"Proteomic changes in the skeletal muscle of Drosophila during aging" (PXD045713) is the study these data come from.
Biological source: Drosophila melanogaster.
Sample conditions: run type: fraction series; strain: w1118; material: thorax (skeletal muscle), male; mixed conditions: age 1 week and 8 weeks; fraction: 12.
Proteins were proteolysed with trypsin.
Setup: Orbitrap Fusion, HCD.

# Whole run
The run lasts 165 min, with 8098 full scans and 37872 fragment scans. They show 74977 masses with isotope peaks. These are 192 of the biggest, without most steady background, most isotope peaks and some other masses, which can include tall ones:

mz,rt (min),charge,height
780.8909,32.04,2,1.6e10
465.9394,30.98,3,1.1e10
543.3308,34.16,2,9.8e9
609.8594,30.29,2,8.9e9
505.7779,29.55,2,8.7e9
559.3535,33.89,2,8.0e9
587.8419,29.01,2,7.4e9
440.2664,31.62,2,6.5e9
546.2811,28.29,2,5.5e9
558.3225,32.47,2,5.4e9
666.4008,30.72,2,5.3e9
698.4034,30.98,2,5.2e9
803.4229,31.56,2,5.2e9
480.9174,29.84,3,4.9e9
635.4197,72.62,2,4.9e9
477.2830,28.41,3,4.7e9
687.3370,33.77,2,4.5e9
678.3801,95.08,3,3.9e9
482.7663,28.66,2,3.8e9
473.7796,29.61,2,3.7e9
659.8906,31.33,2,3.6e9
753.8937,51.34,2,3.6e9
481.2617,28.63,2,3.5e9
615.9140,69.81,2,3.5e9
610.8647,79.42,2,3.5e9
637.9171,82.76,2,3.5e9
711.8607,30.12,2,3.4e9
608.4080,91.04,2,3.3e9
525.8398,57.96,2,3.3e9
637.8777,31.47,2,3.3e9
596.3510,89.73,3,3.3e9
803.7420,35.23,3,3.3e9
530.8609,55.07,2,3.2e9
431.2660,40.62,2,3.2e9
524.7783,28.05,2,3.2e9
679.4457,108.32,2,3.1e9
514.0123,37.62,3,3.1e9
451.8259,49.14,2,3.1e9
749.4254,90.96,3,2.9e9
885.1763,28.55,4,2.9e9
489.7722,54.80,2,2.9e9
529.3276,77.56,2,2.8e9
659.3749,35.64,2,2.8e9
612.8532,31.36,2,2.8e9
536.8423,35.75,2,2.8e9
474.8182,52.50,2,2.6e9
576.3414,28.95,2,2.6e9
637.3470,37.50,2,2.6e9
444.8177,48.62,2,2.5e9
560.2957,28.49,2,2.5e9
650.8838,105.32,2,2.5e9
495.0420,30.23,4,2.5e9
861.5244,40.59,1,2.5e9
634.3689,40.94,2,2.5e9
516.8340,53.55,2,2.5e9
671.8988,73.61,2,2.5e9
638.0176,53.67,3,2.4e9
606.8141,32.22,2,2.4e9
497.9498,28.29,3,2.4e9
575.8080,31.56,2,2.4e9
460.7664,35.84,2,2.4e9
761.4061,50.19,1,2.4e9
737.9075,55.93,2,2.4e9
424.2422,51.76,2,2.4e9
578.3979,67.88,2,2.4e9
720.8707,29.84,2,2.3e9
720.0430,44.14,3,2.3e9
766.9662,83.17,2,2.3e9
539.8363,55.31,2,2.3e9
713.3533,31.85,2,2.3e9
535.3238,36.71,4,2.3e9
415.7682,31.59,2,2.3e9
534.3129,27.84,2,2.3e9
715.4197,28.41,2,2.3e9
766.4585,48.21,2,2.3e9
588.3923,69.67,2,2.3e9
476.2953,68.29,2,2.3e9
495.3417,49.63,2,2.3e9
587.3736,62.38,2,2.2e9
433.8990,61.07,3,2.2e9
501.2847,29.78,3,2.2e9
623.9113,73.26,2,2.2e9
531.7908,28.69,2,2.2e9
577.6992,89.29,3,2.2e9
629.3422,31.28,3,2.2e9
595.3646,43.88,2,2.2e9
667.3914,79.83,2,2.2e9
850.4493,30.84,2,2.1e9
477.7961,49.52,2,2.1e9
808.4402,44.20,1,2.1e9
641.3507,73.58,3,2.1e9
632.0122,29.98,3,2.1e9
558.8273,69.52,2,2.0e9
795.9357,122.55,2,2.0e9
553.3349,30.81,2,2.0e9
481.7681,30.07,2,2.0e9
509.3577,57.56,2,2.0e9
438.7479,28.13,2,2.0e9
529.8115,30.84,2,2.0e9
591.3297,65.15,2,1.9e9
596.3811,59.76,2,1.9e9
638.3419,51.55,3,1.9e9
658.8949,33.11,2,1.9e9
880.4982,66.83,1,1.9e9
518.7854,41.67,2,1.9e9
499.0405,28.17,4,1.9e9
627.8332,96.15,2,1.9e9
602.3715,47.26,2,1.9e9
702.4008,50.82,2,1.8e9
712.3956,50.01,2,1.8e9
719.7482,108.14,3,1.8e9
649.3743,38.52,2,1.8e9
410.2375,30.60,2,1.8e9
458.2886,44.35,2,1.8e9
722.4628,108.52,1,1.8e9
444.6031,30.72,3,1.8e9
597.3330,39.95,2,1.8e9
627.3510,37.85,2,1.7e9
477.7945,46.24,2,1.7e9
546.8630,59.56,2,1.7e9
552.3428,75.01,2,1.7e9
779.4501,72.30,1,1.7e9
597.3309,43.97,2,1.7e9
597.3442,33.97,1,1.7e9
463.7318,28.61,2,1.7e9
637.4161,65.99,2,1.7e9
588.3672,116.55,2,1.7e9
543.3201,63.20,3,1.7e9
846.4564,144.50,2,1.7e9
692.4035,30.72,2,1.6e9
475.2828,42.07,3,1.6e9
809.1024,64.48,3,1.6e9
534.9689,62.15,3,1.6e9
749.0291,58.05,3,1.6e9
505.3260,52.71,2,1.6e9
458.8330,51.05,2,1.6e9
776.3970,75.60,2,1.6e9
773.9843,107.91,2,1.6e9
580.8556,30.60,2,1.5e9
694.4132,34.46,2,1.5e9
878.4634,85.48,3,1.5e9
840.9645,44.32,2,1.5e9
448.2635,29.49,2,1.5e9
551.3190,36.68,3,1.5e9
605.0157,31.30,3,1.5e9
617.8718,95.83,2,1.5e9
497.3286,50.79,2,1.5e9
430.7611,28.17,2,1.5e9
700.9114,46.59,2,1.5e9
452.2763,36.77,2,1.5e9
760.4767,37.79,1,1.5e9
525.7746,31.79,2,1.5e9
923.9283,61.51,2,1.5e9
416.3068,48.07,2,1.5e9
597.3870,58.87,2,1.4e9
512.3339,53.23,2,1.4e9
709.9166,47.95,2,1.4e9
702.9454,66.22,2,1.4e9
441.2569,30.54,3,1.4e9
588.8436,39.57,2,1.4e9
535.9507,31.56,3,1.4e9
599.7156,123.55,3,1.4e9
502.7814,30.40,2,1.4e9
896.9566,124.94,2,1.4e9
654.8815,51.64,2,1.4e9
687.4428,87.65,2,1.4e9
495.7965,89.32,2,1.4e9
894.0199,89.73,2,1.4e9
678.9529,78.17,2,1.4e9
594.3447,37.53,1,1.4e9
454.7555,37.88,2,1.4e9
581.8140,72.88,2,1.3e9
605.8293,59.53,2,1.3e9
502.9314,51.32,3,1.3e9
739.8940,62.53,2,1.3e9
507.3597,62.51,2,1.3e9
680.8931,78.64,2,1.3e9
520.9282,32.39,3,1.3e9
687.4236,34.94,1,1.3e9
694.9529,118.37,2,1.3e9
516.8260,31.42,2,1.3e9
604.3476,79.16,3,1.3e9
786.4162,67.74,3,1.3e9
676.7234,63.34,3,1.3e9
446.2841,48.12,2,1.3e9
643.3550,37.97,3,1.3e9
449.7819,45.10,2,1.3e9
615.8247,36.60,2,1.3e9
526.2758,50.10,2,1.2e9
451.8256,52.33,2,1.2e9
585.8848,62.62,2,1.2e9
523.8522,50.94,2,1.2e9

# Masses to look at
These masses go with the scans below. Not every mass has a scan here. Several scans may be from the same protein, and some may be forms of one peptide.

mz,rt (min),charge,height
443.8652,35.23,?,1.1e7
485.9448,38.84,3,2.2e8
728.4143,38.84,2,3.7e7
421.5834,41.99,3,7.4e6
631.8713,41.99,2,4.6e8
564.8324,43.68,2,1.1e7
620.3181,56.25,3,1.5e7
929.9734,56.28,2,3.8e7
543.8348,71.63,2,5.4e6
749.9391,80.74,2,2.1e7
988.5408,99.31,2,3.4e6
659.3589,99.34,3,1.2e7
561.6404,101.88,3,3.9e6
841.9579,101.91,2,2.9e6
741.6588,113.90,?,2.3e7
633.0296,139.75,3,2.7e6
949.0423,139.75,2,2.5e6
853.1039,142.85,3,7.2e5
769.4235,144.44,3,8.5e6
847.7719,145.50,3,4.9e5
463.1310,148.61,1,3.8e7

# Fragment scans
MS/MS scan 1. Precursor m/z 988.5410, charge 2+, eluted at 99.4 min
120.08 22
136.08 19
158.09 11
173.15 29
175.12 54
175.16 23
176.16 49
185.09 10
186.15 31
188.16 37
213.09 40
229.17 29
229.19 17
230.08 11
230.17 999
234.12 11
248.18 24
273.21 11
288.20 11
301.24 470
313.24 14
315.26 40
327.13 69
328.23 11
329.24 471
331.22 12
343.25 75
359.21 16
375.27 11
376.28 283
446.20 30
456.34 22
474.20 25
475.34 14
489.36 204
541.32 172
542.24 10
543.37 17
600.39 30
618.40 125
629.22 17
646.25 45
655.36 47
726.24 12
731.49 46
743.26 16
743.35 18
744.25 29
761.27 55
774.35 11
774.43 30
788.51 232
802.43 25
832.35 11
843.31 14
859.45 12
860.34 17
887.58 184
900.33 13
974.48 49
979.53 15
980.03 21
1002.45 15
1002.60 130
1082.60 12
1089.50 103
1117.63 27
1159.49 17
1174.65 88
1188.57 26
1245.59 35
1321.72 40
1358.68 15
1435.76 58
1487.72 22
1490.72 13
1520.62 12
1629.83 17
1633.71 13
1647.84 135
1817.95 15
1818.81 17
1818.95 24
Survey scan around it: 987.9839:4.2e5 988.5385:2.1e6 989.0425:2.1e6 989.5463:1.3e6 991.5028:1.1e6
What each peak is: 376.28 y1 +K[+229.1629]; 489.36 y2 +L; 618.40 y3 +E; 731.49 y4 +L; 788.51 y5 +G; 887.58 y6 +V; 1002.60 y7 +D; 1117.63 y8 +D; 1174.65 y9 +G; 1321.72 y10 +F; 1435.76 y11 +N; 1647.84 y13 +PD; 329.24 b1 +[+229.1629]-V; 541.32 b3 +PD; 655.36 b4 +N; 802.43 b5 +F; 859.45 b6 +G; 974.48 b7 +D; 1089.50 b8 +D; 1188.57 b9 +V; 1245.59 b10 +G; 1358.68 b11 +L; 1487.72 b12 +E; 600.39 y3-H2O; 1629.83 y13-H2O; 301.24 a1; 774.43 a5; 979.53 prec-H2O^2; 980.03 prec-NH3^2; 185.09 int PD-CO; 213.09 int PD; 230.08 int DN; 327.13 int PDN; 474.20 int PDNF; 646.25 int PDNFGD; 120.08 imm F; 230.17 intact tag
Assignment: [+229.1629]-VPDNFGDDVGLELK[+229.1629]
Match probability: 99%

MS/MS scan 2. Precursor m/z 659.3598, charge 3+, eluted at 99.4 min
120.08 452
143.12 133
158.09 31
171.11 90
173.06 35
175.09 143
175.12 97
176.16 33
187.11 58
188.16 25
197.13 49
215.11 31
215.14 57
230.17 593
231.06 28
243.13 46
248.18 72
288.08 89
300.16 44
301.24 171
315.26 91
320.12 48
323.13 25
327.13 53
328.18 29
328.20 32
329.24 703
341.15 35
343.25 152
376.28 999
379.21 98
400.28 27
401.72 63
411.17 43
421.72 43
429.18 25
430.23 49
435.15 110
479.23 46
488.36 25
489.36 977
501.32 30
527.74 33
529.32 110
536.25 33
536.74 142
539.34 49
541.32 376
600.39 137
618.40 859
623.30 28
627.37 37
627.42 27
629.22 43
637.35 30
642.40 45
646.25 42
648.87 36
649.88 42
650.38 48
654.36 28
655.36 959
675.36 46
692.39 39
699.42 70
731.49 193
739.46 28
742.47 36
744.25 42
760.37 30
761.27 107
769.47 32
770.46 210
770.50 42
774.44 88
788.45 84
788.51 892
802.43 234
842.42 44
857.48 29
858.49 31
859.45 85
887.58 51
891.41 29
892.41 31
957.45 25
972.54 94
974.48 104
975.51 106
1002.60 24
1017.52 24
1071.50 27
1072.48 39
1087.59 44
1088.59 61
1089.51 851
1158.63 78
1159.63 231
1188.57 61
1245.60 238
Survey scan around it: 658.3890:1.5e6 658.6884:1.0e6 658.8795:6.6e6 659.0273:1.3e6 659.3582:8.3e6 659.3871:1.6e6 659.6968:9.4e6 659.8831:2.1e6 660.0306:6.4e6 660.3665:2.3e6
Same neutral mass as scan 1, in a different charge state and at about the same time. Recurring here: that scan's b10, y1, y2, y3, y4, y5, y6 and y7.
What each peak is: 376.28 y1 +K[+229.1629]; 489.36 y2 +L; 618.40 y3 +E; 731.49 y4 +L; 788.51 y5 +G; 887.58 y6 +V; 1002.60 y7 +D; 329.24 b1 +[+229.1629]-V; 541.32 b3 +PD; 655.36 b4 +N; 802.43 b5 +F; 859.45 b6 +G; 974.48 b7 +D; 1089.51 b8 +D; 1188.57 b9 +V; 1245.60 b10 +G; 600.39 y3-H2O; 770.50 y5-H2O; 637.35 b4-H2O; 842.42 b6-NH3; 957.45 b7-NH3; 1071.50 b8-H2O; 1072.48 b8-NH3; 301.24 a1; 627.37 a4; 774.44 a5; 143.12 int GL-CO; 171.11 int GL; 173.06 int GD; 215.14 int LE-CO; 231.06 int DD; 243.13 int LE; 288.08 int GDD; 300.16 int GLE; 320.12 int FGD; 327.13 int PDN; 435.15 int FGDD; 646.25 int PDNFGD; 120.08 imm F; 230.17 intact tag
Assignment: [+229.1629]-VPDNFGDDVGLELK[+229.1629]
Match probability: 99%

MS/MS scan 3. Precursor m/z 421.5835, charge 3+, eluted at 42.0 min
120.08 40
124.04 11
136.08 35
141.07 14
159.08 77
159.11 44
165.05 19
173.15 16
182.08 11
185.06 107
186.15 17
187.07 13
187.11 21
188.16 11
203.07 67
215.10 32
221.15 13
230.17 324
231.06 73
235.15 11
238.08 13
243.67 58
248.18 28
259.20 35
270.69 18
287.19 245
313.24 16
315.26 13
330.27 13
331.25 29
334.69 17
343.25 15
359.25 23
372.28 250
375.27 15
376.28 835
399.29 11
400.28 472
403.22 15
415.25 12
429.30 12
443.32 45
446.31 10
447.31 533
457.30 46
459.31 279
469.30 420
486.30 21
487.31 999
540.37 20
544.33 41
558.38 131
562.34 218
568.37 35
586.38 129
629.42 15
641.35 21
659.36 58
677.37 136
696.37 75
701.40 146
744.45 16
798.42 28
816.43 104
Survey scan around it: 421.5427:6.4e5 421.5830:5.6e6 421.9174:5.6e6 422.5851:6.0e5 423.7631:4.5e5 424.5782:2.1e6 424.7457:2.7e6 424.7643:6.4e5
What each peak is: 376.28 y1 +K[+229.1629]; 447.31 y2 +A; 562.34 y3 +D; 677.37 y4 +D; 287.19 b1 +[+229.1629]-G; 400.28 b2 +L; 487.31 b3 +S; 586.38 b4 +V; 701.40 b5 +D; 816.43 b6 +D; 359.25 y1-NH3; 429.30 y2-H2O; 544.33 y3-H2O; 659.36 y4-H2O; 469.30 b3-H2O; 568.37 b4-H2O; 798.42 b6-H2O; 259.20 a1; 372.28 a2; 459.31 a3; 558.38 a4; 159.08 int DA-CO; 159.11 int SV-CO; 187.07 int DA; 187.11 int SV; 203.07 int DD-CO; 215.10 int VD; 231.06 int DD; 230.17 intact tag
Assignment: [+229.1629]-GLSVDDAK[+229.1629]
Match probability: 99%

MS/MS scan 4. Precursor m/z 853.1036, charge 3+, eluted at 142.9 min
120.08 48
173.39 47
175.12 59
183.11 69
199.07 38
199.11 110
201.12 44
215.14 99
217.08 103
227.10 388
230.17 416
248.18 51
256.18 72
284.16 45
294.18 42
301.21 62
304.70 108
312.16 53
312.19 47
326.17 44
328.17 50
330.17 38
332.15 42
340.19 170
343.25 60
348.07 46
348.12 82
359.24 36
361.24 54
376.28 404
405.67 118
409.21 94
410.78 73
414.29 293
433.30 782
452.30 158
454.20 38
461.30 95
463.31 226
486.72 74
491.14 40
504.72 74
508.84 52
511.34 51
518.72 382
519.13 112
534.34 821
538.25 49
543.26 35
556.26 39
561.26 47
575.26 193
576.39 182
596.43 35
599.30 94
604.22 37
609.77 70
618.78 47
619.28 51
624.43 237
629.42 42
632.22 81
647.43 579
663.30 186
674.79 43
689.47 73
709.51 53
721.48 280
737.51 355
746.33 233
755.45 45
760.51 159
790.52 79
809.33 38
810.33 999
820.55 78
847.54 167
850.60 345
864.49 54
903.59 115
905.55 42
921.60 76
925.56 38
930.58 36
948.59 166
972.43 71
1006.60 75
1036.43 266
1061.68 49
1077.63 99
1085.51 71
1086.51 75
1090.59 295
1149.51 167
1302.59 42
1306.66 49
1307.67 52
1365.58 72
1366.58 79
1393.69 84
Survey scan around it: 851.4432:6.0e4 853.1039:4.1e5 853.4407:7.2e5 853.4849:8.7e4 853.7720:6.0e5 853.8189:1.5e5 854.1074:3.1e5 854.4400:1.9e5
What each peak is: 376.28 y1 +K[+229.1629]; 433.30 y2 +G; 534.34 y3 +T; 647.43 y4 +L; 760.51 y5 +L; 847.54 y6 +S; 948.59 y7 +T; 1061.68 y8 +L; 663.30 b4; 810.33 b5 +M[+15.9949]; 1036.43 b7 +PE; 1149.51 b8 +I; 1365.58 b10 +SE; 629.42 y4-H2O; 930.58 y7-H2O; 599.30 b4-CH4SO; 746.33 b5-CH4SO; 972.43 b7-CH4SO; 1085.51 b8-CH4SO; 312.16 int EIS-H2O; 330.17 int EIS; 340.19 int PEI; 348.12 int SEM; 556.26 int PEISE; 230.17 intact tag; 1086.51 b8-CH4SO+i; 1366.58 b10+i
Assignment: [+229.1629]-M[+15.9949]GNDM[+15.9949]PEISEMLTSLLTGK[+229.1629]
Match probability: 99%

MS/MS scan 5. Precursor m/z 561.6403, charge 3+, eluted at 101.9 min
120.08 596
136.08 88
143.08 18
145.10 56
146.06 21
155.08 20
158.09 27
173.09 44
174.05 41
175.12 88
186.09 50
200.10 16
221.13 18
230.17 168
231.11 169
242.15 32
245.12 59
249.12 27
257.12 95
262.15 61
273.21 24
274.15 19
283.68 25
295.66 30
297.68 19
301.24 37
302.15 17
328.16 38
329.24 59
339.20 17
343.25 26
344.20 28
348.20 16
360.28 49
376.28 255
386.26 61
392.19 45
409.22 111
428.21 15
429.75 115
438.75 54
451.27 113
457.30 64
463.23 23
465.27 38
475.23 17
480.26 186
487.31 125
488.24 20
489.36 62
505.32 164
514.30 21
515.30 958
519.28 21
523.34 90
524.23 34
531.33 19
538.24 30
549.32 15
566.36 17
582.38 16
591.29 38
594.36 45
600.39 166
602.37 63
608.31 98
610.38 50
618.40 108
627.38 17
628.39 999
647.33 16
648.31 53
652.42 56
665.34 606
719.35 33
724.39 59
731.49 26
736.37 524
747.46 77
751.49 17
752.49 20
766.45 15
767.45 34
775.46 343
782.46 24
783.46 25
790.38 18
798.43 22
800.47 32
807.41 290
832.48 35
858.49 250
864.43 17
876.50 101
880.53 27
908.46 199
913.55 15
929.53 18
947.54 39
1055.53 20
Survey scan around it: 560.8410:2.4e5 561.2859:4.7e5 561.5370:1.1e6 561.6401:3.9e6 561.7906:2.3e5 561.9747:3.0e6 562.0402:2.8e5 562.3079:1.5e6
What each peak is: 175.12 y1 +R; 262.15 y2 +S; 409.22 y3 +F; 480.26 y4 +A; 608.31 y5 +Q; 665.34 y6 +G; 736.37 y7 +A; 807.41 y8 +A; 908.46 y9 +T; 1055.53 y10 +F; 329.24 b1 +[+229.1629]-V; 386.26 b2 +G; 515.30 b3 +E; 628.39 b4 +I; 775.46 b5 +F; 876.50 b6 +T; 947.54 b7 +A; 158.09 y1-NH3; 245.12 y2-NH3; 392.19 y3-NH3; 463.23 y4-NH3; 591.29 y5-NH3; 295.66 y5-H2O^2; 647.33 y6-H2O; 648.31 y6-NH3; 719.35 y7-NH3; 790.38 y8-NH3; 610.38 b4-H2O; 858.49 b6-H2O; 929.53 b7-H2O; 301.24 a1; 487.31 a3; 600.39 a4; 747.46 a5; 143.08 int AA; 145.10 int TA-CO; 155.08 int TA-H2O; 173.09 int TA; 186.09 int GQ; 200.10 int QA; 221.13 int FT-CO; 231.11 int FT-H2O; 249.12 int FT; 257.12 int AGQ; 328.16 int AAGQ; 120.08 imm F; 230.17 intact tag
Assignment: [+229.1629]-VGEIFTAAGQAFSR
Match probability: 99%

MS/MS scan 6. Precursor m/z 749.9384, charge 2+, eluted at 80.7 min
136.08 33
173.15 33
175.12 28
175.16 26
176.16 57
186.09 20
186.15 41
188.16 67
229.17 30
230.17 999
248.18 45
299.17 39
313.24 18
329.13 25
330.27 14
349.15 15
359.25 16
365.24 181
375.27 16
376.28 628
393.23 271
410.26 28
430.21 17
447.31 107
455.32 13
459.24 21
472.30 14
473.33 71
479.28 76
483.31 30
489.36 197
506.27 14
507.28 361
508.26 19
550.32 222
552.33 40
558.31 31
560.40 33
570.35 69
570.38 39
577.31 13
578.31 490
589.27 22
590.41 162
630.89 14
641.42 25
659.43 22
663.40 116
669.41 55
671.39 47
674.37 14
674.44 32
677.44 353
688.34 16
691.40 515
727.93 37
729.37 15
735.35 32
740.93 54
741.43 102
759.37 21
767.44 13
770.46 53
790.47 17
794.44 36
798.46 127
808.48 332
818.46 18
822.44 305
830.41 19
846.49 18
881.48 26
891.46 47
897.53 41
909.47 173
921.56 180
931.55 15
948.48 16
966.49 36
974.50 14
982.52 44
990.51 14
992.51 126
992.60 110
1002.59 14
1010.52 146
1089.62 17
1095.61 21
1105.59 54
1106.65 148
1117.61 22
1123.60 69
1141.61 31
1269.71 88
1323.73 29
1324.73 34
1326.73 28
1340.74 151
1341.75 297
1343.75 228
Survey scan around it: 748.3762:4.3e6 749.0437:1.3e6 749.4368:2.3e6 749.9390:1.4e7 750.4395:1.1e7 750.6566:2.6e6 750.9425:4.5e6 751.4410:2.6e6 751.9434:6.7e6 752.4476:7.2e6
What each peak is: 376.28 y1 +K[+229.1629]; 489.36 y2 +I; 590.41 y3 +T; 677.44 y4 +S; 808.48 y5 +M; 921.56 y6 +L; 992.60 y7 +A; 1106.65 y8 +N; 393.23 b1 +[+229.1629]-Y; 507.28 b2 +N; 578.31 b3 +A; 691.40 b4 +L; 822.44 b5 +M; 909.47 b6 +S; 1010.52 b7 +T; 1123.60 b8 +I; 359.25 y1-NH3; 659.43 y4-H2O; 790.47 y5-H2O; 1089.62 y8-NH3; 674.37 b4-NH3; 891.46 b6-H2O; 992.51 b7-H2O; 1105.59 b8-H2O; 365.24 a1; 479.28 a2; 550.32 a3; 663.40 a4; 794.44 a5; 881.48 a6; 982.52 a7; 1095.61 a8; 740.93 prec-H2O^2; 741.43 prec-NH3^2; 186.09 int NA; 299.17 int NAL; 430.21 int NALM; 136.08 imm Y; 230.17 intact tag
Assignment: [+229.1629]-YNALMSTIK[+229.1629]
Match probability: 99%

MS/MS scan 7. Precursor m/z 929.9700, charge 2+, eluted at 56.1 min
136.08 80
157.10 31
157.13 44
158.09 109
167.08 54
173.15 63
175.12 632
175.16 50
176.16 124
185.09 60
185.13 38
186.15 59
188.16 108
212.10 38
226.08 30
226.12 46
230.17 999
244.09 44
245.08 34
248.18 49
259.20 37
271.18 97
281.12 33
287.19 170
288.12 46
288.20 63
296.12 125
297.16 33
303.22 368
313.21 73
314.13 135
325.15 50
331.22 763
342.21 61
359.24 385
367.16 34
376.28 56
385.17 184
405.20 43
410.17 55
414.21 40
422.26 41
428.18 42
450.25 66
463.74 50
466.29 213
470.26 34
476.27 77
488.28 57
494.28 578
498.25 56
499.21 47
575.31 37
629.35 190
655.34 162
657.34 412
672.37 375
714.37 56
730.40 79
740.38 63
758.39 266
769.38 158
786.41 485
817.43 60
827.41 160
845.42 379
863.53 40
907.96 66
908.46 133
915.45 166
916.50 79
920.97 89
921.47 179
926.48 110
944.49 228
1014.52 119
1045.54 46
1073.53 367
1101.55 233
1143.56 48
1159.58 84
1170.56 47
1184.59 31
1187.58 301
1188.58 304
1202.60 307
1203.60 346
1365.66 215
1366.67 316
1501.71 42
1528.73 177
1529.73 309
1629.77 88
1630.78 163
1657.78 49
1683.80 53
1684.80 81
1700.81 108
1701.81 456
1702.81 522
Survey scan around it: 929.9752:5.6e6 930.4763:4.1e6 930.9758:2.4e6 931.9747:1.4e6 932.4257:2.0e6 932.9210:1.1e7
What each peak is: 175.12 y1 +R; 288.20 y2 +L; 359.24 y3 +A; 488.28 y4 +E; 575.31 y5 +S; 672.37 y6 +P; 786.41 y7 +N; 915.45 y8 +E; 1014.52 y9 +V; 1101.55 y10 +S; 1202.60 y11 +T; 1365.66 y12 +Y; 1528.73 y13 +Y; 331.22 b1 +[+229.1629]-T; 494.28 b2 +Y; 657.34 b3 +Y; 758.39 b4 +T; 845.42 b5 +S; 944.49 b6 +V; 1073.53 b7 +E; 1187.58 b8 +N; 158.09 y1-NH3; 271.18 y2-NH3; 342.21 y3-NH3; 655.34 y6-NH3; 769.38 y7-NH3; 1184.59 y11-H2O; 476.27 b2-H2O; 740.38 b4-H2O; 827.41 b5-H2O; 926.48 b6-H2O; 303.22 a1; 466.29 a2; 629.35 a3; 730.40 a4; 817.43 a5; 916.50 a6; 1045.54 a7; 1159.58 a8; 920.97 prec-H2O^2; 157.10 int PS-CO; 157.13 int AL-CO; 167.08 int PS-H2O; 185.09 int PS; 185.13 int AL; 212.10 int NP; 226.08 int EN-H2O; 244.09 int EN; 288.12 int SEA; 296.12 int PSE-H2O; 314.13 int PSE; 385.17 int PSEA; 428.18 int YYT; 498.25 int PSEAL; 136.08 imm Y; 230.17 intact tag; 921.47 prec-H2O^2+i; 1188.58 b8+i; 1203.60 y11+i; 1366.67 y12+i; 1529.73 y13+i
Assignment: [+229.1629]-TYYTSVENPSEALR
Match probability: 99%

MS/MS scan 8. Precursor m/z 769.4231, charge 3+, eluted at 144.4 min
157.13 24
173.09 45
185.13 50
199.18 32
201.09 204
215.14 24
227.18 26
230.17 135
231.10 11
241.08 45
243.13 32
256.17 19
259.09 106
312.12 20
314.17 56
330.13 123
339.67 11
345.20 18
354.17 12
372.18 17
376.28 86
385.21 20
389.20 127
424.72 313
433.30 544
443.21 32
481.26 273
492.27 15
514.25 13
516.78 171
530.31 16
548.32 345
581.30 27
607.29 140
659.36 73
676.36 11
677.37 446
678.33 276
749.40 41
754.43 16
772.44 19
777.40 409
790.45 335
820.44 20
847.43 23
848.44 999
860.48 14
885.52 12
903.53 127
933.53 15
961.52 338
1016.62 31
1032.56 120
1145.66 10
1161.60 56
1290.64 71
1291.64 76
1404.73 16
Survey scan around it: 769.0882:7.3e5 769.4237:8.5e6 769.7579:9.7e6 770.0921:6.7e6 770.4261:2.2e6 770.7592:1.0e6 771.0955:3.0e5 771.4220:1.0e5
What each peak is: 376.28 y1 +K[+229.1629]; 433.30 y2 +G; 548.32 y3 +D; 677.37 y4 +E; 790.45 y5 +L; 903.53 y6 +L; 1016.62 y7 +L; 1145.66 y8 +E; 345.20 b1 +[+229.1629]-D; 492.27 b2 +F; 607.29 b3 +D; 678.33 b4 +A; 777.40 b5 +V; 848.44 b6 +A; 961.52 b7 +I; 1032.56 b8 +A; 1161.60 b9 +E; 1290.64 b10 +E; 530.31 y3-H2O; 659.36 y4-H2O; 772.44 y5-H2O; 885.52 y6-H2O; 749.40 a5; 820.44 a6; 933.53 a7; 157.13 int AI-CO; 173.09 int AE-CO; 185.13 int AI; 199.18 int LL-CO; 201.09 int AE; 215.14 int EL-CO; 227.18 int LL; 231.10 int EE-CO; 241.08 int EE-H2O; 243.13 int EL; 256.17 int AIA; 259.09 int EE; 312.12 int AEE-H2O; 314.17 int IAE; 330.13 int AEE; 354.17 int EEL-H2O; 372.18 int EEL; 385.21 int AIAE; 443.21 int IAEE; 230.17 intact tag; 1291.64 b10+i
Assignment: [+229.1629]-DFDAVAIAEELLLEDGK[+229.1629]
Match probability: 99%

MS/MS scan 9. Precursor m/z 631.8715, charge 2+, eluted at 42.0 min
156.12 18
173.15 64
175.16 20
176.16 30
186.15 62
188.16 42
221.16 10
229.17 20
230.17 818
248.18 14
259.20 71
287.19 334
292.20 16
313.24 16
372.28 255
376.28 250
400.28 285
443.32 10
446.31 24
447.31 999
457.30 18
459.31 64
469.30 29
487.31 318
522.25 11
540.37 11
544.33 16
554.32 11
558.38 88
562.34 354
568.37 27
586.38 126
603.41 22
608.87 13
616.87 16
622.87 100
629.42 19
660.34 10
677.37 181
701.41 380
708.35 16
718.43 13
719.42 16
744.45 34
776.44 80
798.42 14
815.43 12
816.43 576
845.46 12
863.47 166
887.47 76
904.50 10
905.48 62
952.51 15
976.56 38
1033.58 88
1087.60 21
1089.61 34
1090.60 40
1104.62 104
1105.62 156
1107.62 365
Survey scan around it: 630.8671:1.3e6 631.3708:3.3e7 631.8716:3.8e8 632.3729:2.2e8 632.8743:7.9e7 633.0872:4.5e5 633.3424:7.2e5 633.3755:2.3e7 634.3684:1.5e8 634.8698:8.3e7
The same neutral mass as scan 3, at another charge and at about the same time. The peaks in common include scan 3's b3, b4, b5, b6, y1, y2, y3 and y4.
What each peak is: 376.28 y1 +K[+229.1629]; 447.31 y2 +A; 562.34 y3 +D; 677.37 y4 +D; 776.44 y5 +V; 863.47 y6 +S; 976.56 y7 +L; 287.19 b1 +[+229.1629]-G; 400.28 b2 +L; 487.31 b3 +S; 586.38 b4 +V; 701.41 b5 +D; 816.43 b6 +D; 887.47 b7 +A; 544.33 y3-H2O; 660.34 y4-NH3; 845.46 y6-H2O; 469.30 b3-H2O; 568.37 b4-H2O; 798.42 b6-H2O; 259.20 a1; 372.28 a2; 459.31 a3; 558.38 a4; 622.87 prec-H2O^2; 230.17 intact tag
Assignment: [+229.1629]-GLSVDDAK[+229.1629]
Match probability: 99%

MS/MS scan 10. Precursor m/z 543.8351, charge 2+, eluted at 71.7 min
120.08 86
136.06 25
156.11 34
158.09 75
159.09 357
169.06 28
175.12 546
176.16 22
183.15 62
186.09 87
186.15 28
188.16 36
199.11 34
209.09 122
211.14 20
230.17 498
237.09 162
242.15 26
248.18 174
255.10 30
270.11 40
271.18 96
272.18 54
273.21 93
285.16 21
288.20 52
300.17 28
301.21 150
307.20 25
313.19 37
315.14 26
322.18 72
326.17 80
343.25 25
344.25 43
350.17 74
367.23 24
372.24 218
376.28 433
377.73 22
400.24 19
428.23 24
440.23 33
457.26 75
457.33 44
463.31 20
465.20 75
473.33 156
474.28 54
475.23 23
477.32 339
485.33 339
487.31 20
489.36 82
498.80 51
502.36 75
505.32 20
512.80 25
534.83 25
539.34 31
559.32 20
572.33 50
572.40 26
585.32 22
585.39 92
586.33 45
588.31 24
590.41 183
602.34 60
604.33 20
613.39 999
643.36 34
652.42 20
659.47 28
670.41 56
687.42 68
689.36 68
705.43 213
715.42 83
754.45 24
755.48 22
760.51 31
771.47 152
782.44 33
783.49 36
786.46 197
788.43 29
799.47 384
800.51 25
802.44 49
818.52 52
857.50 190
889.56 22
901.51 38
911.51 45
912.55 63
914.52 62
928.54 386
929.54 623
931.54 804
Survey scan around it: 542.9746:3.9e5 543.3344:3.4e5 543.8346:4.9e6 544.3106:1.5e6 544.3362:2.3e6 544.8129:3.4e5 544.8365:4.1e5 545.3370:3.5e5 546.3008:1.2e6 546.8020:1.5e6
What each peak is: 175.12 y1 +R; 288.20 y2 +I; 474.28 y3 +W; 602.34 y4 +Q; 715.42 y5 +L; 786.46 y6 +A; 301.21 b1 +[+229.1629]-A; 372.24 b2 +A; 485.33 b3 +L; 613.39 b4 +Q; 799.47 b5 +W; 912.55 b6 +I; 158.09 y1-NH3; 271.18 y2-NH3; 457.26 y3-NH3; 585.32 y4-NH3; 782.44 b5-NH3; 273.21 a1; 344.25 a2; 457.33 a3; 585.39 a4; 771.47 a5; 534.83 prec-H2O^2; 313.19 int ALQ; 428.23 int LQW; 159.09 imm W; 230.17 intact tag
Assignment: [+229.1629]-AALQWIR
Match probability: 99%

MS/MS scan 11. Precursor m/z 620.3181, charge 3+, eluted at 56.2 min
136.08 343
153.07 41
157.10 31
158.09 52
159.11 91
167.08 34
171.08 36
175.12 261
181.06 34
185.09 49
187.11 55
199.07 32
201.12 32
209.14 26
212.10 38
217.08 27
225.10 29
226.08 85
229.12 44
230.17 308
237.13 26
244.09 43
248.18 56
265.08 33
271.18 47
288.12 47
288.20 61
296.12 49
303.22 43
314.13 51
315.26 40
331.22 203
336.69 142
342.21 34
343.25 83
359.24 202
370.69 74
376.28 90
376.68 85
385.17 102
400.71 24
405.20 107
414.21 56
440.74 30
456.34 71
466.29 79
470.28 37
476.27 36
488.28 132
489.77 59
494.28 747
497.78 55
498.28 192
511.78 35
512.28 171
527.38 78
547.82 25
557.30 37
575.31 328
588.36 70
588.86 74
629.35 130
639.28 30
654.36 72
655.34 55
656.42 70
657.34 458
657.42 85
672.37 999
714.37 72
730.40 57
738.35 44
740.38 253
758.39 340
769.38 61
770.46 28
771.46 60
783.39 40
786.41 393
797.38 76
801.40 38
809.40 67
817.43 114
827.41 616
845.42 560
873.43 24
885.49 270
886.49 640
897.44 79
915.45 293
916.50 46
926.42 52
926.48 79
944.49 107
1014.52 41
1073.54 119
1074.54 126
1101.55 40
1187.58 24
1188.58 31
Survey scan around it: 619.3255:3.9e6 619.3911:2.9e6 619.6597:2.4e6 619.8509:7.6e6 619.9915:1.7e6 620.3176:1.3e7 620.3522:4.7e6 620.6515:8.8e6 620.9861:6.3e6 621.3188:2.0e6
Same neutral mass as scan 7, in a different charge state and at about the same time. Shared peaks include scan 7's y3, y4, y5, y6, y7, y8, y9 and y10.
What each peak is: 175.12 y1 +R; 288.20 y2 +L; 359.24 y3 +A; 488.28 y4 +E; 575.31 y5 +S; 672.37 y6 +P; 336.69 y6^2; 786.41 y7 +N; 915.45 y8 +E; 1014.52 y9 +V; 1101.55 y10 +S; 331.22 b1 +[+229.1629]-T; 494.28 b2 +Y; 657.34 b3 +Y; 758.39 b4 +T; 845.42 b5 +S; 944.49 b6 +V; 1073.54 b7 +E; 1187.58 b8 +N; 158.09 y1-NH3; 271.18 y2-NH3; 342.21 y3-NH3; 470.28 y4-H2O; 557.30 y5-H2O; 654.36 y6-H2O; 655.34 y6-NH3; 769.38 y7-NH3; 897.44 y8-H2O; 476.27 b2-H2O; 740.38 b4-H2O; 827.41 b5-H2O; 926.48 b6-H2O; 303.22 a1; 466.29 a2; 629.35 a3; 730.40 a4; 817.43 a5; 916.50 a6; 157.10 int PS-CO; 159.11 int SV-CO; 167.08 int PS-H2O; 185.09 int PS; 187.11 int SV; 199.07 int SE-H2O; 201.12 int VE-CO; 212.10 int NP; 217.08 int SE; 226.08 int EN-H2O; 229.12 int VE; 244.09 int EN; 288.12 int SEA; 296.12 int PSE-H2O; 314.13 int PSE; 385.17 int PSEA; 136.08 imm Y; 230.17 intact tag; 1074.54 b7+i; 1188.58 b8+i
Assignment: [+229.1629]-TYYTSVENPSEALR
Match probability: 99%

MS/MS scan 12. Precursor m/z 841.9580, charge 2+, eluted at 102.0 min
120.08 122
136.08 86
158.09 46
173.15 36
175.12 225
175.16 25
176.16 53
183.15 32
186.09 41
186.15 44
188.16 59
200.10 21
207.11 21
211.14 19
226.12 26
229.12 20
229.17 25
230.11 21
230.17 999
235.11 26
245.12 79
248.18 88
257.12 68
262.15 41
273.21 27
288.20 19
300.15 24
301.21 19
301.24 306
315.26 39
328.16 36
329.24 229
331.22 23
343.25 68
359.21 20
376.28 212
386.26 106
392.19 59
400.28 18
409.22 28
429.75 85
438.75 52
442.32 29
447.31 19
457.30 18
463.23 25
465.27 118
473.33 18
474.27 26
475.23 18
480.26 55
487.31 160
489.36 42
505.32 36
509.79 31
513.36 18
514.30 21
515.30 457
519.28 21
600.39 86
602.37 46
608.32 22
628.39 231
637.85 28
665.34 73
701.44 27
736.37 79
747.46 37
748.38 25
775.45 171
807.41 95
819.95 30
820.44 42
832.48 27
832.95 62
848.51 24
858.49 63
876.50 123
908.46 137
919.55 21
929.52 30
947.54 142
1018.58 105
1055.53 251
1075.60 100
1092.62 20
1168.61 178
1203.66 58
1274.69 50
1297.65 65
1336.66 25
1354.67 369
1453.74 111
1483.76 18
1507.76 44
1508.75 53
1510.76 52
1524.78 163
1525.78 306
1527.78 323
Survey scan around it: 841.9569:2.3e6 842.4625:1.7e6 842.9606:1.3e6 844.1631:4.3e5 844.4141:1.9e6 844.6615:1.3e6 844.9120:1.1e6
Same neutral mass as scan 5, in a different charge state and at about the same time. Shared peaks include that scan's y3, y4, y5, y6, y7, y8, y9 and y10.
What each peak is: 175.12 y1 +R; 262.15 y2 +S; 409.22 y3 +F; 480.26 y4 +A; 608.32 y5 +Q; 665.34 y6 +G; 736.37 y7 +A; 807.41 y8 +A; 908.46 y9 +T; 1055.53 y10 +F; 1168.61 y11 +I; 1297.65 y12 +E; 1354.67 y13 +G; 329.24 b1 +[+229.1629]-V; 386.26 b2 +G; 515.30 b3 +E; 628.39 b4 +I; 775.45 b5 +F; 876.50 b6 +T; 947.54 b7 +A; 1018.58 b8 +A; 1075.60 b9 +G; 1203.66 b10 +Q; 1274.69 b11 +A; 158.09 y1-NH3; 245.12 y2-NH3; 392.19 y3-NH3; 463.23 y4-NH3; 1336.66 y13-H2O; 858.49 b6-H2O; 929.52 b7-H2O; 301.24 a1; 487.31 a3; 600.39 a4; 747.46 a5; 848.51 a6; 919.55 a7; 832.95 prec-H2O^2; 186.09 int GQ; 200.10 int QA; 207.11 int FS-CO; 235.11 int FS; 257.12 int AGQ; 300.15 int GEI; 328.16 int AAGQ; 120.08 imm F; 230.17 intact tag
Assignment: [+229.1629]-VGEIFTAAGQAFSR
Match probability: 99%

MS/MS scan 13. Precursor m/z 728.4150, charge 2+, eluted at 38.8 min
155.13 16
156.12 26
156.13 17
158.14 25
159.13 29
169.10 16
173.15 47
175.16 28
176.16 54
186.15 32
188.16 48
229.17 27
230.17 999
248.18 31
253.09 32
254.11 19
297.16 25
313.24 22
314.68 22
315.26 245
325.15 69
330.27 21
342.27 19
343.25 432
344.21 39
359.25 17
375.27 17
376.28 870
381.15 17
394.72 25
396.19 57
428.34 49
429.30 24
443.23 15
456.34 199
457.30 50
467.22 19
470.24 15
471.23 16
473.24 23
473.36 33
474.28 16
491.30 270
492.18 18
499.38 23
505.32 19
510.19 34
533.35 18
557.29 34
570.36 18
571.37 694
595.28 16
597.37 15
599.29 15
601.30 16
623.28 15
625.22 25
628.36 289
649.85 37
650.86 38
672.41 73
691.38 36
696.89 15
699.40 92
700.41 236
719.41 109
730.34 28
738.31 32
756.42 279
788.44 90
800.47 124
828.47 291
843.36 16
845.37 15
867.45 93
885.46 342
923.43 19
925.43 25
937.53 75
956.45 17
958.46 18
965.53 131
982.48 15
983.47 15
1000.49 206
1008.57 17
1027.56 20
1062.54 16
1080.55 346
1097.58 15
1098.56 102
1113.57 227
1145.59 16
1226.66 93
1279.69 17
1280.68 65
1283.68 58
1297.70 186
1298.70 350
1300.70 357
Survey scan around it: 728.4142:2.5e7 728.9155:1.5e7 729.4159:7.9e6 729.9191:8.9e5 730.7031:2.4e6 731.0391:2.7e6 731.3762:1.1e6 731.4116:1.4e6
What each peak is: 376.28 y1 +K[+229.1629]; 491.30 y2 +D; 628.36 y3 +H; 699.40 y4 +A; 756.42 y5 +G; 885.46 y6 +E; 443.23 y6^2; 1000.49 y7 +D; 1113.57 y8 +L; 557.29 y8^2; 343.25 b1 +[+229.1629]-L; 456.34 b2 +L; 571.37 b3 +D; 700.41 b4 +E; 828.47 b6 +GA; 965.53 b7 +H; 1080.55 b8 +D; 359.25 y1-NH3; 474.28 y2-NH3; 867.45 y6-H2O; 982.48 y7-H2O; 983.47 y7-NH3; 1062.54 b8-H2O; 315.26 a1; 428.34 a2; 672.41 a4; 800.47 a6; 937.53 a7; 719.41 prec-H2O^2; 253.09 int HD; 381.15 int GAHD; 230.17 intact tag
Assignment: [+229.1629]-LLDEGAHDK[+229.1629]
Match probability: 99%

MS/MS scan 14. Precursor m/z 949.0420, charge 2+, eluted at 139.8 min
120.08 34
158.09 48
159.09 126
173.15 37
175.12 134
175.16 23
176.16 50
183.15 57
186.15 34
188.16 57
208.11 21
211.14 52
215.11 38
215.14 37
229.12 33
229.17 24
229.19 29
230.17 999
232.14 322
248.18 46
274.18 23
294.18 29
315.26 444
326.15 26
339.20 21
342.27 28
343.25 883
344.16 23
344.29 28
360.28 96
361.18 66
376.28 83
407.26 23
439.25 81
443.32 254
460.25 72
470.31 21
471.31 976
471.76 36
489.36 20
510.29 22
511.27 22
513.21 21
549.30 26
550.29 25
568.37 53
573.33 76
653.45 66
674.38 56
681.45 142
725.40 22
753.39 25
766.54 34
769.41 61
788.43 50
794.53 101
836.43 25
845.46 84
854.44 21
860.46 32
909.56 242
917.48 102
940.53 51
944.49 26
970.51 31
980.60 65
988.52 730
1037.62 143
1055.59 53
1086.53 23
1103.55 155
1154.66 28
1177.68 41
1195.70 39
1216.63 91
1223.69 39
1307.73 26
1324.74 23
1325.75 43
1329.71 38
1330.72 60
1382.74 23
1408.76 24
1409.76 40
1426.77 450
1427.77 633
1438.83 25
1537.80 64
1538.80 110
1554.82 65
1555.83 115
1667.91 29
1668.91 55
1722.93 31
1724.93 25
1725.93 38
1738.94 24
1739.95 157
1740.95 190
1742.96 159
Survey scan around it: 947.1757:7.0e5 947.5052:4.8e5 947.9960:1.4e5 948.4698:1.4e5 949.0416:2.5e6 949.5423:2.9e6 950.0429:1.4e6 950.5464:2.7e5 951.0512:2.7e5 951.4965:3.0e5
What each peak is: 175.12 y1 +R; 232.14 y2 +G; 361.18 y3 +E; 460.25 y4 +V; 573.33 y5 +L; 674.38 y6 +T; 860.46 y7 +W; 917.48 y8 +G; 988.52 y9 +A; 1103.55 y10 +D; 1216.63 y11 +L; 1329.71 y12 +L; 1426.77 y13 +P; 1554.82 y14 +Q; 343.25 b1 +[+229.1629]-L; 471.31 b2 +Q; 568.37 b3 +P; 681.45 b4 +L; 794.53 b5 +L; 909.56 b6 +D; 980.60 b7 +A; 1037.62 b8 +G; 1223.69 b9 +W; 1324.74 b10 +T; 158.09 y1-NH3; 215.11 y2-NH3; 344.16 y3-NH3; 970.51 y9-H2O; 1086.53 y10-NH3; 1408.76 y13-H2O; 1537.80 y14-NH3; 315.26 a1; 443.32 a2; 653.45 a4; 766.54 a5; 1195.70 a9; 940.53 prec-NH3^2; 183.15 int PL-CO; 211.14 int PL; 215.14 int TL; 229.12 int LD; 339.20 int QPL; 439.25 int PLLD; 510.29 int PLLDA; 159.09 imm W; 230.17 intact tag; 1330.72 y12+i; 1409.76 y13-H2O+i; 1427.77 y13+i; 1538.80 y14-NH3+i; 1555.83 y14+i
Assignment: [+229.1629]-LQPLLDAGWTLVEGR
Match probability: 99%

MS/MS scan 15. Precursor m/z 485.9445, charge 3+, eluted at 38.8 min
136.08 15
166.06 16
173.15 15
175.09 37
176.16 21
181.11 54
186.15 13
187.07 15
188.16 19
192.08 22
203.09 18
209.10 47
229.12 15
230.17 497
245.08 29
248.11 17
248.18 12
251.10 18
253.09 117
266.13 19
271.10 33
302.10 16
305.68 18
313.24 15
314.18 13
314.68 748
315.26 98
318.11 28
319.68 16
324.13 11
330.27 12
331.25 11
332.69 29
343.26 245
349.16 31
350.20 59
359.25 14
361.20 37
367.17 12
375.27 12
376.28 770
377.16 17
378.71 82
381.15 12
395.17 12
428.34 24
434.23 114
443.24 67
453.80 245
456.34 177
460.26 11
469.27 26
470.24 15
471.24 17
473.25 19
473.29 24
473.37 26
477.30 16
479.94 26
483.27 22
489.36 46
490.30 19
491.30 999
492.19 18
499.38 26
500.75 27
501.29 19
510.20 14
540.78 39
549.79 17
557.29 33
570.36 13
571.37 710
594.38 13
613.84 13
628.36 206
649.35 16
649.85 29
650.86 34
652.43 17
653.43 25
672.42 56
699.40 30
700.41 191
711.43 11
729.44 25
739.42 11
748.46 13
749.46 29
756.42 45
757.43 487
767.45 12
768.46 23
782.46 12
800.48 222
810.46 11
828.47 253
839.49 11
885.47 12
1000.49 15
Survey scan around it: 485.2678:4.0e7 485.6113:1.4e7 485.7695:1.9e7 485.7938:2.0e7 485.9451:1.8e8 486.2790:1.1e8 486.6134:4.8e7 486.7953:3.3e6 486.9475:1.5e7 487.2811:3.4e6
Same neutral mass as scan 13, in a different charge state and at about the same time. Shared peaks include that scan's y2, y3, y4, y5, y6, y6^2, y7 and y8^2.
What each peak is: 376.28 y1 +K[+229.1629]; 491.30 y2 +D; 628.36 y3 +H; 314.68 y3^2; 699.40 y4 +A; 350.20 y4^2; 756.42 y5 +G; 378.71 y5^2; 885.47 y6 +E; 443.24 y6^2; 1000.49 y7 +D; 500.75 y7^2; 557.29 y8^2 +L; 343.26 b1 +[+229.1629]-L; 456.34 b2 +L; 571.37 b3 +D; 700.41 b4 +E; 757.43 b5 +G; 828.47 b6 +A; 483.27 b7^2 +H; 540.78 b8^2 +D; 359.25 y1-NH3; 473.29 y2-H2O; 305.68 y3-H2O^2; 434.23 y6-H2O^2; 739.42 b5-H2O; 810.46 b6-H2O; 315.26 a1; 428.34 a2; 672.42 a4; 729.44 a5; 800.48 a6; 479.94 prec-H2O^3; 181.11 int AH-CO; 187.07 int EG; 209.10 int AH; 229.12 int LD; 245.08 int DE; 253.09 int HD; 266.13 int GAH; 302.10 int DEG; 324.13 int AHD; 381.15 int GAHD; 395.17 int EGAH; 230.17 intact tag
Assignment: [+229.1629]-LLDEGAHDK[+229.1629]
Match probability: 99%

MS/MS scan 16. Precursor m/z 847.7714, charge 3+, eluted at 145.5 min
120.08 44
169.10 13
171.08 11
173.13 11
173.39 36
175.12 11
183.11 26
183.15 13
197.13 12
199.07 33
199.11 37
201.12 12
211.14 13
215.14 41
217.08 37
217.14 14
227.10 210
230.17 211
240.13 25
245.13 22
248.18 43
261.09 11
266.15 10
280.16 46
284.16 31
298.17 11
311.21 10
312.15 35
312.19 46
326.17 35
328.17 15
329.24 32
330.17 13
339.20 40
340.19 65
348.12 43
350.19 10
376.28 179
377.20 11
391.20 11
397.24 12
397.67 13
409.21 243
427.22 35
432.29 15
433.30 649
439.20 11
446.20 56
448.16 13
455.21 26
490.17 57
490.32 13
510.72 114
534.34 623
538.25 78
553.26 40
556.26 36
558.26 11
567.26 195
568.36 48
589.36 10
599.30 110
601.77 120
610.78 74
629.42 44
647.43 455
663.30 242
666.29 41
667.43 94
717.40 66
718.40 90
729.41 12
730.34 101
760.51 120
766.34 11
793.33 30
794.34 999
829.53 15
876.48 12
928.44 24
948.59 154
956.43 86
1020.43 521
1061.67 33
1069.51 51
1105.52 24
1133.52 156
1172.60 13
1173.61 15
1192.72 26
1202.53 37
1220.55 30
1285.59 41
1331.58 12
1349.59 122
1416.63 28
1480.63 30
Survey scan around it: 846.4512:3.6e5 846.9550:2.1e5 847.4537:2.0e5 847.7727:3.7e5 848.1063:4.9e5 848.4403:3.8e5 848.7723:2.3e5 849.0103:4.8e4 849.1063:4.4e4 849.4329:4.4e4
Relative to scan 4, the neutral mass is about 16.00 Da lighter. The peaks in common include scan 4's b4, y1, y2, y3, y4, y5, y7 and y8. Shifted by that mass: that scan's b5 to 794.34, b7 to 1020.43, b8 to 1133.52, b10 to 1349.59.
What each peak is: 376.28 y1 +K[+229.1629]; 433.30 y2 +G; 534.34 y3 +T; 647.43 y4 +L; 760.51 y5 +L; 948.59 y7 +TS; 1061.67 y8 +L; 1192.72 y9 +M; 377.20 b1 +[+229.1629]-M[+15.9949]; 663.30 b4 +GND; 794.34 b5 +M; 1020.43 b7 +PE; 1133.52 b8 +I; 1220.55 b9 +S; 1349.59 b10 +E; 1480.63 b11 +M; 629.42 y4-H2O; 829.53 y6-H2O; 599.30 b4-CH4SO; 730.34 b5-CH4SO; 956.43 b7-CH4SO; 1069.51 b8-CH4SO; 1202.53 b9-H2O; 1285.59 b10-CH4SO; 1331.58 b10-H2O; 1416.63 b11-CH4SO; 766.34 a5; 1105.52 a8; 173.13 int IS-CO; 183.11 int IS-H2O; 197.13 int LT-H2O; 199.07 int SE-H2O; 199.11 int PE-CO; 201.12 int IS; 215.14 int LT; 217.08 int SE; 217.14 int ML-CO; 227.10 int PE; 245.13 int ML; 261.09 int EM; 312.15 int EIS-H2O; 330.17 int EIS; 340.19 int PEI; 348.12 int SEM; 427.22 int PEIS; 556.26 int PEISE; 230.17 intact tag
Assignment: [+229.1629]-M[+15.9949]GNDMPEISEMLTSLLTGK[+229.1629]
Match probability: 99%

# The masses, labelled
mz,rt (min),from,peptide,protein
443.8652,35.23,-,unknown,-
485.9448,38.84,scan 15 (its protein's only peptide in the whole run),[+229.1629]-LLDEGAHDK[+229.1629],IP03739p (Q4QPS4) (rests on one peptide)
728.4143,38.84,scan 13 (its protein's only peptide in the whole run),[+229.1629]-LLDEGAHDK[+229.1629],IP03739p (Q4QPS4) (rests on one peptide)
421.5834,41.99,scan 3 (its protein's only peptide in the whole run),[+229.1629]-GLSVDDAK[+229.1629],Acbp5 (rests on one peptide)
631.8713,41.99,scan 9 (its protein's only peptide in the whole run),[+229.1629]-GLSVDDAK[+229.1629],Acbp5 (rests on one peptide)
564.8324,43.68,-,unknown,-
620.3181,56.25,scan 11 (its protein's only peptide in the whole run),[+229.1629]-TYYTSVENPSEALR,VhaAC45 (rests on one peptide)
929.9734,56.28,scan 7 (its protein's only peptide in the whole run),[+229.1629]-TYYTSVENPSEALR,VhaAC45 (rests on one peptide)
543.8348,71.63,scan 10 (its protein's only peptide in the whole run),[+229.1629]-AALQWIR,GlcAT-S (rests on one peptide)
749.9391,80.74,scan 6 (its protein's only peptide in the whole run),[+229.1629]-YNALMSTIK[+229.1629],sktl (rests on one peptide)
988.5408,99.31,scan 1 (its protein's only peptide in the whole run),[+229.1629]-VPDNFGDDVGLELK[+229.1629],Upf1 (rests on one peptide)
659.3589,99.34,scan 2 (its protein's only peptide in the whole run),[+229.1629]-VPDNFGDDVGLELK[+229.1629],Upf1 (rests on one peptide)
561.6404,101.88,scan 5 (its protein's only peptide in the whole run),[+229.1629]-VGEIFTAAGQAFSR,"Uncharacterized protein, isoform E (Q8IPA8) (rests on one peptide)"
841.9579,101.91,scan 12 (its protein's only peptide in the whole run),[+229.1629]-VGEIFTAAGQAFSR,"Uncharacterized protein, isoform E (Q8IPA8) (rests on one peptide)"
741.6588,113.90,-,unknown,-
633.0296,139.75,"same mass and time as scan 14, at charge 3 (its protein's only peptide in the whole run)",[+229.1629]-LQPLLDAGWTLVEGR,Pcd (rests on one peptide)
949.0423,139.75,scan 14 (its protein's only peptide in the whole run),[+229.1629]-LQPLLDAGWTLVEGR,Pcd (rests on one peptide)
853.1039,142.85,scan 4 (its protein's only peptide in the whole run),[+229.1629]-M[+15.9949]GNDM[+15.9949]PEISEMLTSLLTGK[+229.1629],EMC7 (rests on one peptide)
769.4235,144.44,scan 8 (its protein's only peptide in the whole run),[+229.1629]-DFDAVAIAEELLLEDGK[+229.1629],Nt5a (rests on one peptide)
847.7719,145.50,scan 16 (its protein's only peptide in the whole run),[+229.1629]-M[+15.9949]GNDMPEISEMLTSLLTGK[+229.1629],EMC7 (rests on one peptide)
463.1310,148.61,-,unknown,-